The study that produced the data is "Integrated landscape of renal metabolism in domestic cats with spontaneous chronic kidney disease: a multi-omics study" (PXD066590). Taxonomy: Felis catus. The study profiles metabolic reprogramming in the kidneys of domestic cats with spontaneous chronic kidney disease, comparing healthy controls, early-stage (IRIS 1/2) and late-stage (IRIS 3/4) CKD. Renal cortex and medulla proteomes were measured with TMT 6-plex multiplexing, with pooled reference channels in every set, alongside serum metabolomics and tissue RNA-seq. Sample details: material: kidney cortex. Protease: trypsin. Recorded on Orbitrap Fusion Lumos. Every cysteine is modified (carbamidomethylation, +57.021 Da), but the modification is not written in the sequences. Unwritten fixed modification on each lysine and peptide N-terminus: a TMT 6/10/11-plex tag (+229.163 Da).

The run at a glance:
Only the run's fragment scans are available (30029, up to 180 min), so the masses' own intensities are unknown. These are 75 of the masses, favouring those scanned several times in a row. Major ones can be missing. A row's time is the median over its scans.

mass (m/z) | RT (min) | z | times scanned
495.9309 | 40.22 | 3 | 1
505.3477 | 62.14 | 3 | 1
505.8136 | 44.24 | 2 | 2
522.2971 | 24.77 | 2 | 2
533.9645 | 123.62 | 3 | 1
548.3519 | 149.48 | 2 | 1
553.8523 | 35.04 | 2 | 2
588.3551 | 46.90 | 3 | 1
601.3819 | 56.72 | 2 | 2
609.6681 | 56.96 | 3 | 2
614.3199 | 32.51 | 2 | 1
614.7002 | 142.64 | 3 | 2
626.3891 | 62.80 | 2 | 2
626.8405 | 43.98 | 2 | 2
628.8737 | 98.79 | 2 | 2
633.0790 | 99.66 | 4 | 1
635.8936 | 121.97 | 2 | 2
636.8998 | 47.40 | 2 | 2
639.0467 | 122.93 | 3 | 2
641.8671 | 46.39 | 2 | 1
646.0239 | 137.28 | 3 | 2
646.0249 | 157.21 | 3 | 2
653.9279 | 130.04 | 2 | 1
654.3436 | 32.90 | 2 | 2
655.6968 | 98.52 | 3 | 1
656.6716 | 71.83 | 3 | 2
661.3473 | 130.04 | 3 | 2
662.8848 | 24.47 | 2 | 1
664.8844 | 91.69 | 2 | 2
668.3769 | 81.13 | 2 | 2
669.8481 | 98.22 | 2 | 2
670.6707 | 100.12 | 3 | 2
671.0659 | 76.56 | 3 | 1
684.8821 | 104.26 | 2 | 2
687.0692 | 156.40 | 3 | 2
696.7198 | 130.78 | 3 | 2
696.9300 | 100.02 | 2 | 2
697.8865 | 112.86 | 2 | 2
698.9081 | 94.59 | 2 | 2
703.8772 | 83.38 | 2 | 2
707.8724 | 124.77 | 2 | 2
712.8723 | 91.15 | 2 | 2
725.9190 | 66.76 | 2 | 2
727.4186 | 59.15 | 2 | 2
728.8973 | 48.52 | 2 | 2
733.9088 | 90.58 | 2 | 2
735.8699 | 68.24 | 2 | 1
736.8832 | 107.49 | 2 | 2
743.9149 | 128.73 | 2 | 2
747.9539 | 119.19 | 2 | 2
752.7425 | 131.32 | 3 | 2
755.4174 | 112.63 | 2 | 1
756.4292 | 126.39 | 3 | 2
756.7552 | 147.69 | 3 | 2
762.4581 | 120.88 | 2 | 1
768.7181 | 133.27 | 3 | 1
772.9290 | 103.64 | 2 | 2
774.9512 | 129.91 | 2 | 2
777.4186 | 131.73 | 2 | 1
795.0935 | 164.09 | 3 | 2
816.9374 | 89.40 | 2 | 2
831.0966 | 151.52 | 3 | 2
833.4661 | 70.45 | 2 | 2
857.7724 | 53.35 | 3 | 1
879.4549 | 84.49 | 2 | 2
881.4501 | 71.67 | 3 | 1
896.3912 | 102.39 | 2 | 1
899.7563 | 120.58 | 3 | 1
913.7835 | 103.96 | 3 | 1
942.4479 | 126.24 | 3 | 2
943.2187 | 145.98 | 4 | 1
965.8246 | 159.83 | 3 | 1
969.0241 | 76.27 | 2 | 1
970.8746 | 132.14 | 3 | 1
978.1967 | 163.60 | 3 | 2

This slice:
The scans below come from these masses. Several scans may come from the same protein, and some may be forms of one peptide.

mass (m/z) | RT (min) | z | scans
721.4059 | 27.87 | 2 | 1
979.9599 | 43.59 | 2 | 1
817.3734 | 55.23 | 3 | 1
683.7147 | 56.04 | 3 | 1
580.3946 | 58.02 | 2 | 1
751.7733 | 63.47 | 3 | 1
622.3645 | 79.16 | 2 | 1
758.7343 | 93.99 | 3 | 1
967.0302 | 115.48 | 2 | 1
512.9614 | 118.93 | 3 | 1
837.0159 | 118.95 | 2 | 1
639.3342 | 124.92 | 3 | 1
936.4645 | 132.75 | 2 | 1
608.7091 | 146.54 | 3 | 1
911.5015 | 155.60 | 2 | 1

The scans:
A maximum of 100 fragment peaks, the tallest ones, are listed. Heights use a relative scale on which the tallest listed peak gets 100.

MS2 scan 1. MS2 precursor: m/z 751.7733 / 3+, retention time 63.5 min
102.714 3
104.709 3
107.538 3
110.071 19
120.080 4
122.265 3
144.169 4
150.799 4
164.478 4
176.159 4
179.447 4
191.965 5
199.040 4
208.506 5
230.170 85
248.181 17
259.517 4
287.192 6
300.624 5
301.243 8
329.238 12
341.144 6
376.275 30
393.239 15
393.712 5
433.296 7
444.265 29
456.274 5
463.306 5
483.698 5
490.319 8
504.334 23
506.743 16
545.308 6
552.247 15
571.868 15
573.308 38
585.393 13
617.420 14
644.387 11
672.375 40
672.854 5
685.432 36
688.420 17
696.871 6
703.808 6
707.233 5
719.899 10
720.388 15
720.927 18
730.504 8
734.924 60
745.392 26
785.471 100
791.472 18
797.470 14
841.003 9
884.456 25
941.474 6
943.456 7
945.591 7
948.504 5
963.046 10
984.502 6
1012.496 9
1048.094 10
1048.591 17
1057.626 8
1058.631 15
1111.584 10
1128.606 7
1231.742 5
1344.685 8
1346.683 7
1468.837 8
Identified fragments: y5 = 785.47, intact tag = 230.17, b10^2 = 734.92, b4 = 672.38, b3 = 573.31, y9^2 = 685.43, y1 = 376.28, b2 = 444.27, b6 = 884.46, y11^2 = 791.47, y4 = 688.42, y6^2 = 571.87, y5^2 = 393.24, internal PDGAVK = 797.47, internal GAVK = 585.39, b1 = 329.24, b9 = 1111.58, y14^2 = 963.05, y12^2 = 841.00, y2 = 490.32, a1 = 301.24, b10 = 1468.84, a3 = 545.31, b7 = 941.47, internal PDGA = 341.14
Assignment: VDEVPDGAVKPPTNK
Match confidence: very high
Protein: PC4 and SFRS1-interacting protein (PSIP1, Q66T72)

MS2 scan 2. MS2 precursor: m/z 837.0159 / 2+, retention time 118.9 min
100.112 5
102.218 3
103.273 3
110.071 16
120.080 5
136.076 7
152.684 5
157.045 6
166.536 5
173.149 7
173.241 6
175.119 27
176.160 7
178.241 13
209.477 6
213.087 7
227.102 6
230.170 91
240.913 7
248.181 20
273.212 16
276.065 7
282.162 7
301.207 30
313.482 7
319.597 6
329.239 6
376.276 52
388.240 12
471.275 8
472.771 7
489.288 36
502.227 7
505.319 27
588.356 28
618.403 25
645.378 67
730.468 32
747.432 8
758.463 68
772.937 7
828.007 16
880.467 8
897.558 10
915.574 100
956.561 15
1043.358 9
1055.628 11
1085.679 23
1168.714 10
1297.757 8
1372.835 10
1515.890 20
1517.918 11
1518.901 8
Identified fragments: y6 = 915.57, intact tag = 230.17, b6 = 758.46, b5 = 645.38, y1 = 376.28, b3 = 489.29, a6 = 730.47, b1 = 301.21, b4 = 588.36, y2 = 505.32, y3 = 618.40, y8 = 1085.68, precursor-H2O^2 = 828.01, a1 = 273.21, b8 = 956.56, b2 = 388.24, b9 = 1055.63, b10 = 1168.71, y6-H2O = 897.56, y11 = 1372.84, b11 = 1297.76, b3-H2O = 471.28
Assignment: ASTVGLPTVLEK
Match confidence: very high
Protein: Peroxisomal bifunctional enzyme (EHHADH, A0ABI8A615)

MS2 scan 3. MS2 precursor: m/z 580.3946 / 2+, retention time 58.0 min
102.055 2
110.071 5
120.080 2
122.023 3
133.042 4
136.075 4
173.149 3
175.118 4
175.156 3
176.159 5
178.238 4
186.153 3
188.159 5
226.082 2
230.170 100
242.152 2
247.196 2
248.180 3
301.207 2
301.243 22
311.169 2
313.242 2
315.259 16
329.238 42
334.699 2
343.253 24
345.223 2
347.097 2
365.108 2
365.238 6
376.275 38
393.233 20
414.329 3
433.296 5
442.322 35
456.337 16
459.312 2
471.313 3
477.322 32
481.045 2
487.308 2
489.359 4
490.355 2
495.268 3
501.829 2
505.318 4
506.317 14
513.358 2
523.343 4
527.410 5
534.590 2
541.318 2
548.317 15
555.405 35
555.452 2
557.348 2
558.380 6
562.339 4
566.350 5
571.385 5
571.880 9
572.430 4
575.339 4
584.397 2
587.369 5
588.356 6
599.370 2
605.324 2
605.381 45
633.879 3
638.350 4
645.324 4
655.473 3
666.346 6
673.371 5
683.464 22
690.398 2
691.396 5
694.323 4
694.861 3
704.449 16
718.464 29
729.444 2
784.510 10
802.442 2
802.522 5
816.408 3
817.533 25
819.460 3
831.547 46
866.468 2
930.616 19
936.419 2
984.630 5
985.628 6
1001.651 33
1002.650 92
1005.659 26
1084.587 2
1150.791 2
Identified fragments: intact tag = 230.17, y4 = 605.38, y1 = 376.28, b3 = 555.41, y2 = 477.32, y6 = 817.53, b1 = 343.25, b5 = 683.46, b2 = 456.34, a1 = 315.26, y5 = 704.45, b6 = 784.51, precursor-NH3^2 = 571.88, y4-NH3 = 588.36, precursor-H2O^2 = 571.39, a3 = 527.41, y4-H2O = 587.37, a5 = 655.47, y2-H2O = 459.31
Assignment: IIVGATK
Match confidence: low
Protein: sn-1-specific diacylglycerol lipase (DAGLA, A0ABI7YMF1), if the peptide is right

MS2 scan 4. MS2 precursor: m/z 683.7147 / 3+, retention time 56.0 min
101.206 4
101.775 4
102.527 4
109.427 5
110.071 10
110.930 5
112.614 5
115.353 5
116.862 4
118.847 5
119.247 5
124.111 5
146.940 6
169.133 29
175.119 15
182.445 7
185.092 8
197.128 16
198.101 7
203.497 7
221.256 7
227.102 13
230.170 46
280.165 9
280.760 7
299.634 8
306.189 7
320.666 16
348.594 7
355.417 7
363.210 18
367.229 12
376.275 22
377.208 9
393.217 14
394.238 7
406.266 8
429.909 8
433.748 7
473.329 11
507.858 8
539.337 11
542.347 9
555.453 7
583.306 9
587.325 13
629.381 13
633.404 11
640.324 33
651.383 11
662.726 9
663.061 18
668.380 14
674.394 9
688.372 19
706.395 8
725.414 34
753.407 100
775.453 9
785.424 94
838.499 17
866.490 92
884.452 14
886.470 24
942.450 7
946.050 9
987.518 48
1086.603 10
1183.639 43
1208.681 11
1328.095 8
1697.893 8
Identified fragments: b5 = 753.41, y7 = 785.42, b6 = 866.49, y9 = 987.52, intact tag = 230.17, y11 = 1183.64, a5 = 725.41, b4 = 640.32, internal PV-CO = 169.13, y8 = 886.47, y6 = 688.37, a6 = 838.50, b4^2 = 320.67, internal PV = 197.13, y1 = 175.12, y7^2 = 393.22, y5 = 587.33, b1 = 367.23, imm(H) = 110.07, b3 = 583.31, b5^2 = 377.21, b6^2 = 433.75
Assignment: HSEGLLPVTTPTAVNQR
Match confidence: very high
Protein: Amino acid transporter transmembrane domain-containing protein (SLC38A3, A0ABI7YV16)

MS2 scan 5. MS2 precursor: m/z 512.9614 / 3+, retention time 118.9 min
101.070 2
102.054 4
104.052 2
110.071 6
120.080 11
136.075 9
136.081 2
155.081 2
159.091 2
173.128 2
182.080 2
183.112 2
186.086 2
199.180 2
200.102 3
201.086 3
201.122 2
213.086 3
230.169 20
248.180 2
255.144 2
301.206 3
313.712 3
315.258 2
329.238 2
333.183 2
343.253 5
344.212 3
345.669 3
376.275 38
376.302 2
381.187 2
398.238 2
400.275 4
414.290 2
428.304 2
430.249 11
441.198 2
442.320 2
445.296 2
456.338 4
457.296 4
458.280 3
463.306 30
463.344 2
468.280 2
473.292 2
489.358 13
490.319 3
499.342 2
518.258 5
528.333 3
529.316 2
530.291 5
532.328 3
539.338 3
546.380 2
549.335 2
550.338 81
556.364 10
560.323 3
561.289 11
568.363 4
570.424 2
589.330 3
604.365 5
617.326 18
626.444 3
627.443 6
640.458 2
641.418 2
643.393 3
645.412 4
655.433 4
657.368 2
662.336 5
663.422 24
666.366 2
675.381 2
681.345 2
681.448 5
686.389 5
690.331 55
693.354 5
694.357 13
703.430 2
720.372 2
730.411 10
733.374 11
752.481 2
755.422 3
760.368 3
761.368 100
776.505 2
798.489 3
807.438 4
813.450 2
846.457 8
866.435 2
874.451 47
Identified fragments: b5 = 761.37, y3 = 550.34, b4 = 690.33, b6 = 874.45, y1 = 376.28, y2 = 463.31, y4 = 663.42, intact tag = 230.17, a5 = 733.37, b3 = 561.29, b2 = 430.25, a6 = 846.46, a4 = 662.34, y4-H2O = 645.41, imm(E) = 102.05, y3-H2O = 532.33, b1 = 301.21, internal EA = 201.09, y2-H2O = 445.30, internal LS = 201.12, internal LS-H2O = 183.11, internal LS-CO = 173.13, imm(M) = 104.05, y5 = 776.51
Assignment: AEMEALLSSK
Match confidence: very high
Protein: Myosin heavy chain 14 (MYH14, A0ABI8A7B1)

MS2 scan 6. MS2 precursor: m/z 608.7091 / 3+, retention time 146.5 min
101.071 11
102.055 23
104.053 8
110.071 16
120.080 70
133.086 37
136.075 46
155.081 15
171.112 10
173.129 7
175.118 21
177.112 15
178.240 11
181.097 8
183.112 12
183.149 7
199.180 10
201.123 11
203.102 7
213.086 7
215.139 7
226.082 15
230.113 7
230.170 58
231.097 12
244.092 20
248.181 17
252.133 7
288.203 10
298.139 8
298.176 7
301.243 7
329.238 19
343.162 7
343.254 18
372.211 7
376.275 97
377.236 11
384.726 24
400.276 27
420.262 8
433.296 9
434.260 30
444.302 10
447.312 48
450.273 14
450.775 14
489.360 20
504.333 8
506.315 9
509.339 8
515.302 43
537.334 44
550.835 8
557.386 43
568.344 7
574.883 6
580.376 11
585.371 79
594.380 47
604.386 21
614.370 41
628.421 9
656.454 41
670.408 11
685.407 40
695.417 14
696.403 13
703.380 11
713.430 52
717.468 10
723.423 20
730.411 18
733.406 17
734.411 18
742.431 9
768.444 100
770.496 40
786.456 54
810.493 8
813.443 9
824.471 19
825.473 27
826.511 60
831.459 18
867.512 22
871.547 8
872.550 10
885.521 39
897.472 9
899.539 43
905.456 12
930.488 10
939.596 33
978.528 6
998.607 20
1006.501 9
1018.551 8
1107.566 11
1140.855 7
Identified fragments: b6-H2O = 768.44, y5 = 585.37, y7 = 826.51, intact tag = 230.17, b6 = 786.46, y6 = 713.43, b3 = 515.30, b4 = 614.37, b5 = 685.41, b7 = 885.52, y8 = 939.60, b2 = 400.28, b7-H2O = 867.51, y1 = 175.12, b8 = 998.61, y6-H2O = 695.42, y6-NH3 = 696.40, imm(Q) = 101.07, y2 = 288.20, internal PTV = 298.18, y5-NH3 = 568.34
Assignment: AVDVATVLIQPTVLR
Match confidence: very high
Protein: Prostaglandin F2 receptor inhibitor (PTGFRN, A0ABI7YV19)

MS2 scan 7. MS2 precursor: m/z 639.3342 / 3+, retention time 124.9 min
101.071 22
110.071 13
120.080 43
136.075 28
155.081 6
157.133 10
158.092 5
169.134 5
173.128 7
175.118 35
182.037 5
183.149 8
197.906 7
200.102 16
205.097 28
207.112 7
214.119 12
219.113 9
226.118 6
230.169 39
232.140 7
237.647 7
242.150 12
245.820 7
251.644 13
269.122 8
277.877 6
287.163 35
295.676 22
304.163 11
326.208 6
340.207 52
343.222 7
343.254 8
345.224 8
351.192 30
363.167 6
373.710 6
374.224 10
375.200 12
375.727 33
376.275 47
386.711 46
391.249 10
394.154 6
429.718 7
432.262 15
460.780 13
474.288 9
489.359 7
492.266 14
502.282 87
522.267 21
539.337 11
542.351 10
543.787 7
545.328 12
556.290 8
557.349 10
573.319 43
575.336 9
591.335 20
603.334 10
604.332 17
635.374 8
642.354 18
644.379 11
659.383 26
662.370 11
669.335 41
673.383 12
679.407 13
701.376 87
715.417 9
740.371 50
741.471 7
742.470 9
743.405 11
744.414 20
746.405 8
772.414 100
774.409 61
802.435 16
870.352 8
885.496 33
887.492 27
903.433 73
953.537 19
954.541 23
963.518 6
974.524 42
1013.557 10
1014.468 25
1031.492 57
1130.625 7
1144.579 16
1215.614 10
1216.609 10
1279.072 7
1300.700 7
Identified fragments: b6 = 772.41, b3 = 502.28, b5 = 701.38, y7 = 903.43, y8 = 1031.49, y6 = 740.37, b4 = 573.32, imm(F) = 120.08, y5 = 669.34, intact tag = 230.17, y1 = 175.12, b7 = 885.50, imm(Y) = 136.08, y8-NH3 = 1014.47, imm(Q) = 101.07, y4 = 522.27, a6 = 744.41, y9 = 1144.58, internal QA = 200.10, a5 = 673.38, y3 = 375.20, internal LQ = 242.15, y2 = 304.16, b8 = 1013.56, y10+i = 1216.61, b2 = 374.22, y10 = 1215.61, internal AF = 219.11, a3 = 474.29, b4-NH3 = 556.29, internal QYA = 363.17, y1-NH3 = 158.09
Assignment: SGQAQALQYAFFAER
Match confidence: very high
Protein: Peroxisomal bifunctional enzyme (EHHADH, A0ABI8A615)

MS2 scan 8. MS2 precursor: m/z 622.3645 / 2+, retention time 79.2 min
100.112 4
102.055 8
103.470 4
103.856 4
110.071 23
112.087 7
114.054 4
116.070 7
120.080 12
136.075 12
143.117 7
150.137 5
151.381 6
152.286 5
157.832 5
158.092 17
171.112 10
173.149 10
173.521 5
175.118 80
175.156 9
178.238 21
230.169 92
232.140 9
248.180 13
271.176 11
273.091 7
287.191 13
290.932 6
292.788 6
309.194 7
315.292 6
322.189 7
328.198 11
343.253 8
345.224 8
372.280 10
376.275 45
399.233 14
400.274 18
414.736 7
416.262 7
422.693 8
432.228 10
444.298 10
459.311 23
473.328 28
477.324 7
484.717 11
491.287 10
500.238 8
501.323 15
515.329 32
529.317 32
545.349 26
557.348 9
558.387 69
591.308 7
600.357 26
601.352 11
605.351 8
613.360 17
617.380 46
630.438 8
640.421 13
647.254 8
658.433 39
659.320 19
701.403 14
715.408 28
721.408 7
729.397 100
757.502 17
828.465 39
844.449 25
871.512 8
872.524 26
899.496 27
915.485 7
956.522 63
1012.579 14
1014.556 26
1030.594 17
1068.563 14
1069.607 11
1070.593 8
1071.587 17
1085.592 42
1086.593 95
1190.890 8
Identified fragments: b5 = 729.40, intact tag = 230.17, y1 = 175.12, b8 = 956.52, b6 = 828.47, b3 = 529.32, y5 = 515.33, y7 = 715.41, b7 = 899.50, b4 = 600.36, y8 = 844.45, b2 = 400.27, y1-NH3 = 158.09, precursor-H2O^2 = 613.36, a3 = 501.32, y4-NH3 = 399.23, a5 = 701.40, b1 = 287.19, y2-NH3 = 271.18, y3-NH3 = 328.20, b9 = 1069.61, a2 = 372.28, imm(E) = 102.06, a7 = 871.51, y3 = 345.22, y4 = 416.26, imm(R-NH3) = 112.09
Assignment: GLEAEVAGLR
Match confidence: very high
Protein: Myosin heavy chain 14 (MYH14, A0ABI8A7B1)

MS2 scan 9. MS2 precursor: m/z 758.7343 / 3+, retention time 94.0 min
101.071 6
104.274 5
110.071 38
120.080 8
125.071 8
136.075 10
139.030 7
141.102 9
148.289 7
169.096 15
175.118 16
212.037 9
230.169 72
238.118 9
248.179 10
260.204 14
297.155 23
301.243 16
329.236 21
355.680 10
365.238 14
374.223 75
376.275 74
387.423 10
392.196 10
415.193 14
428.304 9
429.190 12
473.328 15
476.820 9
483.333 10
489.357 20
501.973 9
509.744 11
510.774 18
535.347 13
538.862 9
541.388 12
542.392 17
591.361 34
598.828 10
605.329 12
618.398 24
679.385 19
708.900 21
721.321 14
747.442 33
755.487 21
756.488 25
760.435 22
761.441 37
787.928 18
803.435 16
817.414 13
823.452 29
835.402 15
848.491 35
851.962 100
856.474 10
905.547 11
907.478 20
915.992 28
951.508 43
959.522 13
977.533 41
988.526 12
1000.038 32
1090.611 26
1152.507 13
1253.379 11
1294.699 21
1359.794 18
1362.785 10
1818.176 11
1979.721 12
Identified fragments: -
Assignment: no confident match

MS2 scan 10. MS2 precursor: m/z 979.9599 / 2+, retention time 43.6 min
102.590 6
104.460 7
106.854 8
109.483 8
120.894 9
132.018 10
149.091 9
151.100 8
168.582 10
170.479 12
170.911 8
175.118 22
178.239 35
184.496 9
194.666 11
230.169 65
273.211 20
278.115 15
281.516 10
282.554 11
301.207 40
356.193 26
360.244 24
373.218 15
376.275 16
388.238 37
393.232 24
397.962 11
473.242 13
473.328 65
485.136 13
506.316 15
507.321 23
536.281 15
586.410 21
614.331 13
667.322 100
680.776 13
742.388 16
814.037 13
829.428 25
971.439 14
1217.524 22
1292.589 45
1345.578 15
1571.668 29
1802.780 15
Identified fragments: y5 = 667.32, intact tag = 230.17, b10 = 1292.59, b1 = 301.21, b2 = 388.24, y13 = 1571.67, y3-NH3 = 356.19, b6 = 829.43, a2 = 360.24, y1 = 175.12, y10 = 1217.52, a1 = 273.21, b5 = 742.39, y11 = 1345.58, y4 = 536.28, y3 = 373.22, precursor-NH3^2 = 971.44, b4 = 614.33
Assignment: ASPEQSYQGDMYPTR
Match confidence: very high
Protein: G-protein coupled receptors family 3 profile domain-containing protein (GPRC5C, A0ABI8AC25)

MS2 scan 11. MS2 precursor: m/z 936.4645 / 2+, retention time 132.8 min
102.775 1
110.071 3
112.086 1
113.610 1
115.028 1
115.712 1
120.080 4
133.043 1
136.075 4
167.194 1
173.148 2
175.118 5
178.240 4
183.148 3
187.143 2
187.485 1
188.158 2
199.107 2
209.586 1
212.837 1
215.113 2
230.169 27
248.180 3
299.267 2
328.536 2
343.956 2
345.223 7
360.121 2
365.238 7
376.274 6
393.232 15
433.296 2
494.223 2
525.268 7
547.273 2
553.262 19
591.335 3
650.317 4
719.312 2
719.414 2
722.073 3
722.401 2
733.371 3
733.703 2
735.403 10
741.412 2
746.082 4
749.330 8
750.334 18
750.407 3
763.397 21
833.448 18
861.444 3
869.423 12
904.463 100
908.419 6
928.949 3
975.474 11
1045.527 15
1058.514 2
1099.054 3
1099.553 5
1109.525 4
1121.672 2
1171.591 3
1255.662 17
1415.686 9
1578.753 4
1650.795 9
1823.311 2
Identified fragments: precursor-CH4SO^2 = 904.46, intact tag = 230.17, b4 = 763.40, b2 = 553.26, y7-CH4SO = 833.45, y11-CH4SO = 1255.66, b1 = 393.23, y9-CH4SO = 1045.53, b6 = 975.47, a4 = 735.40, y12-CH4SO = 1415.69, a2 = 525.27, y3 = 345.22, a1 = 365.24, y1 = 175.12, imm(Y) = 136.08, b3 = 650.32, y9 = 1109.53, b8-CH4SO = 1171.59, y6 = 750.41, b7-CH4SO = 1058.51, internal PDM(+15.99) = 360.12, y2-NH3 = 215.11, imm(C(cam)) = 133.04, imm(R-NH3) = 112.09
Assignment: YCPIPDM(+15.99)LYELGR
Match confidence: very high
Protein: Peroxisomal bifunctional enzyme (EHHADH, A0ABI8A615)

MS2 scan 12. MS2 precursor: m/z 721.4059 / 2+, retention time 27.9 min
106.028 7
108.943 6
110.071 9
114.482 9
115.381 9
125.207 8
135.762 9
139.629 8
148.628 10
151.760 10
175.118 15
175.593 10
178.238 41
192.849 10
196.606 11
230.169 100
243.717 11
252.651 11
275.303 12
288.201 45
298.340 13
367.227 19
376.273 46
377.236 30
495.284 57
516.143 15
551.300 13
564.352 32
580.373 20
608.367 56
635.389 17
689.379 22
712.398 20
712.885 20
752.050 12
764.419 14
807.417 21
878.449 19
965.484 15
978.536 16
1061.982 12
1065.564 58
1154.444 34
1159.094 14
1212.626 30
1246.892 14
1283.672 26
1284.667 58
Identified fragments: intact tag = 230.17, y8 = 1065.56, y1 = 376.27, y3 = 564.35, b1 = 377.24, b5 = 807.42, precursor-H2O^2 = 712.40, precursor-NH3^2 = 712.89, b6 = 878.45, y4 = 635.39, y7 = 978.54, b7 = 965.48, b3 = 551.30
Assignment: FSSQQASTK
Match confidence: very high
Protein: PC4 and SFRS1-interacting protein (PSIP1, Q66T72)

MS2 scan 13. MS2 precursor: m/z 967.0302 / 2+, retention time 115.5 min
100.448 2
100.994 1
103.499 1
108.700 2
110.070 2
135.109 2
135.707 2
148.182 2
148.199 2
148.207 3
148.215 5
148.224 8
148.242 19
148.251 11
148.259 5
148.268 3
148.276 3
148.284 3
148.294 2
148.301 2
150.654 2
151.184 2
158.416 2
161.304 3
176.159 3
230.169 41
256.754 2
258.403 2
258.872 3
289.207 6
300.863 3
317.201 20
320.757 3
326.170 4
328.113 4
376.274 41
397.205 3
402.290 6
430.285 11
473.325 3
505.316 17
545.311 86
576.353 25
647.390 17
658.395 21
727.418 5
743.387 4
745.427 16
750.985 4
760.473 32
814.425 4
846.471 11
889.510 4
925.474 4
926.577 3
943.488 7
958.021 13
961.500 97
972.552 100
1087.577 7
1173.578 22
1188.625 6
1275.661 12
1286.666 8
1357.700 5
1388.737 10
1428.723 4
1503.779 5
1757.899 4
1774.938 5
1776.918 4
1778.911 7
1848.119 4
Identified fragments: y7 = 972.55, b7 = 961.50, b3 = 545.31, intact tag = 230.17, y1 = 376.27, y5 = 760.47, y3 = 576.35, b9 = 1173.58, b4 = 658.40, b1 = 317.20, y2 = 505.32, y4 = 647.39, b5 = 745.43, precursor-H2O^2 = 958.02, y10 = 1275.66, b6 = 846.47, b2 = 430.29, y11 = 1388.74, b10 = 1286.67, b7-H2O = 943.49, y8 = 1087.58, y9 = 1188.63, a1 = 289.21, a2 = 402.29, b11 = 1357.70, y12 = 1503.78, b5-H2O = 727.42, internal PDL = 326.17, b12 = 1428.72, y12-H2O^2 = 743.39, internal DPD = 328.11, internal PDLA = 397.21
Assignment: SLDLSTDPDLAAEK
Match confidence: very high
Protein: Angiotensinogen (AGT, A0ABI7XUA2)

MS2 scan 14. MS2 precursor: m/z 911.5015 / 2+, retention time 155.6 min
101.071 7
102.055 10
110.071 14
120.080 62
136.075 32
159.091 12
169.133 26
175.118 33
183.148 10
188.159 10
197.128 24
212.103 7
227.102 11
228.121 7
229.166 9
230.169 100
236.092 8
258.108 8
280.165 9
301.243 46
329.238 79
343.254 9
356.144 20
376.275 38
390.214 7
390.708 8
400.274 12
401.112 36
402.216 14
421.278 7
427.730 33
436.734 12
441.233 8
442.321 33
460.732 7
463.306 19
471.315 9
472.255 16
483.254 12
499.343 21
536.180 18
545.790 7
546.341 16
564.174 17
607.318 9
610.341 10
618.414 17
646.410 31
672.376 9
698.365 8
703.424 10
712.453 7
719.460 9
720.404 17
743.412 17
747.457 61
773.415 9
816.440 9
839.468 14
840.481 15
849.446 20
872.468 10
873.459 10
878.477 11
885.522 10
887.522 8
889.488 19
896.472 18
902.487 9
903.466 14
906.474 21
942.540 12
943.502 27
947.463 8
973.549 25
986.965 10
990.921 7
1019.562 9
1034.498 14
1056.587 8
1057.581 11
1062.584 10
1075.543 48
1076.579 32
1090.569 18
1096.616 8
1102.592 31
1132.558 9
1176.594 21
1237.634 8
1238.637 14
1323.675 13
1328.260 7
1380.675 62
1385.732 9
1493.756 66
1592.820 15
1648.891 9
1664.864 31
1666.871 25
Identified fragments: intact tag = 230.17, b1 = 329.24, y13 = 1493.76, y12 = 1380.68, imm(F) = 120.08, b5 = 747.46, y9 = 1075.54, a1 = 301.24, y1 = 175.12, b2 = 442.32, b8 = 1102.59, b4 = 646.41, b7 = 973.55, y10 = 1176.59, b3 = 499.34, internal PEE = 356.14, y7 = 849.45, y6 = 720.40, a4 = 618.41, y3-NH3 = 402.22, imm(E) = 102.06, precursor-H2O^2 = 902.49, y5 = 607.32, a5 = 719.46
Assignment: VLGFTPEEITSMLR
Match confidence: very high
Protein: Myosin heavy chain 14 (MYH14, A0ABI8A7B1)

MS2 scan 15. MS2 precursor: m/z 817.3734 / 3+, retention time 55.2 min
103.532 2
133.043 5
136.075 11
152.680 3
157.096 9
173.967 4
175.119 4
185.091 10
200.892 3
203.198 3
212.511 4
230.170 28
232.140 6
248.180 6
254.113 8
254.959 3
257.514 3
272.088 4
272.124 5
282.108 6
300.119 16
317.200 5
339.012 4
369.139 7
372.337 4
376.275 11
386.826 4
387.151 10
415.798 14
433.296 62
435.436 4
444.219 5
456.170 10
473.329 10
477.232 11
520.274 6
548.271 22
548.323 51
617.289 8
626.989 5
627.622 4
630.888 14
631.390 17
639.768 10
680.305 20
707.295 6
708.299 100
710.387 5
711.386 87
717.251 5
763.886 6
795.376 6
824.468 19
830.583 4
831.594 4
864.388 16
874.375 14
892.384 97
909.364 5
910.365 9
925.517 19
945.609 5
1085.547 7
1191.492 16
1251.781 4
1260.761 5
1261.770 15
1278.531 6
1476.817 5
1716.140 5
Identified fragments: b4 = 708.30, b6 = 892.38, y4 = 711.39, y2 = 433.30, y3 = 548.32, intact tag = 230.17, b3 = 548.27, a4 = 680.31, y6 = 925.52, y5 = 824.47, internal PSD = 300.12, b9 = 1191.49, a6 = 864.39, b6-H2O = 874.38, b2 = 477.23, y1 = 376.28, imm(Y) = 136.08, internal PS = 185.09, internal SPSD = 387.15, internal PS-CO = 157.10, internal SPS-H2O = 254.11, y7 = 1085.55, a3 = 520.27, b10 = 1278.53, internal PSD-H2O = 282.11, b1 = 317.20, internal SPS = 272.12, imm(C(cam)) = 133.04
Assignment: SCACPSPSDSSCTLYDGK
Match confidence: very high
Protein: Tetraspanin (TSPAN8, A0ABI7WRJ1)

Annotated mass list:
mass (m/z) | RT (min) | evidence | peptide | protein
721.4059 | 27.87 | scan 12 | FSSQQASTK | PSIP1
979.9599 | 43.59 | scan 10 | ASPEQSYQGDMYPTR | GPRC5C
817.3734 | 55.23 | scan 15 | SCACPSPSDSSCTLYDGK | TSPAN8
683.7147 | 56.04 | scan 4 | HSEGLLPVTTPTAVNQR | SLC38A3
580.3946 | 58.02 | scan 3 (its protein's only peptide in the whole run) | IIVGATK (only a guess) | DAGLA, if the peptide is right (rests on one peptide)
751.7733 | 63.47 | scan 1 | VDEVPDGAVKPPTNK | PSIP1
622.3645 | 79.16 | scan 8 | GLEAEVAGLR | MYH14
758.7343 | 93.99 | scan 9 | unlabelled | -
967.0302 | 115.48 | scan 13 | SLDLSTDPDLAAEK | AGT
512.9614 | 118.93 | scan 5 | AEMEALLSSK | MYH14
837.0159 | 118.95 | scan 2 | ASTVGLPTVLEK | EHHADH
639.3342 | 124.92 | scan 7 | SGQAQALQYAFFAER | EHHADH
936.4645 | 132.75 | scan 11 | YCPIPDM(+15.99)LYELGR | EHHADH
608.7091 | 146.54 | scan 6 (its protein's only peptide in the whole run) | AVDVATVLIQPTVLR | PTGFRN (rests on one peptide)
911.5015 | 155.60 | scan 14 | VLGFTPEEITSMLR | MYH14

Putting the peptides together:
- Scans 1 and 12: 2 peptides of PC4 and SFRS1-interacting protein (PSIP1, Q66T72). These scans cover residues 25-39 and 92-100 of its 530 residues.
- Scans 2, 7 and 11: 3 peptides of Peroxisomal bifunctional enzyme (EHHADH, A0ABI8A615). These scans cover residues 345-359, 641-653 and 750-761 of its 806 residues.
- Scans 5, 8 and 14: 3 peptides of Myosin heavy chain 14 (MYH14, A0ABI8A7B1). These scans cover residues 362-375, 1308-1317 and 1479-1488 of its 1949 residues.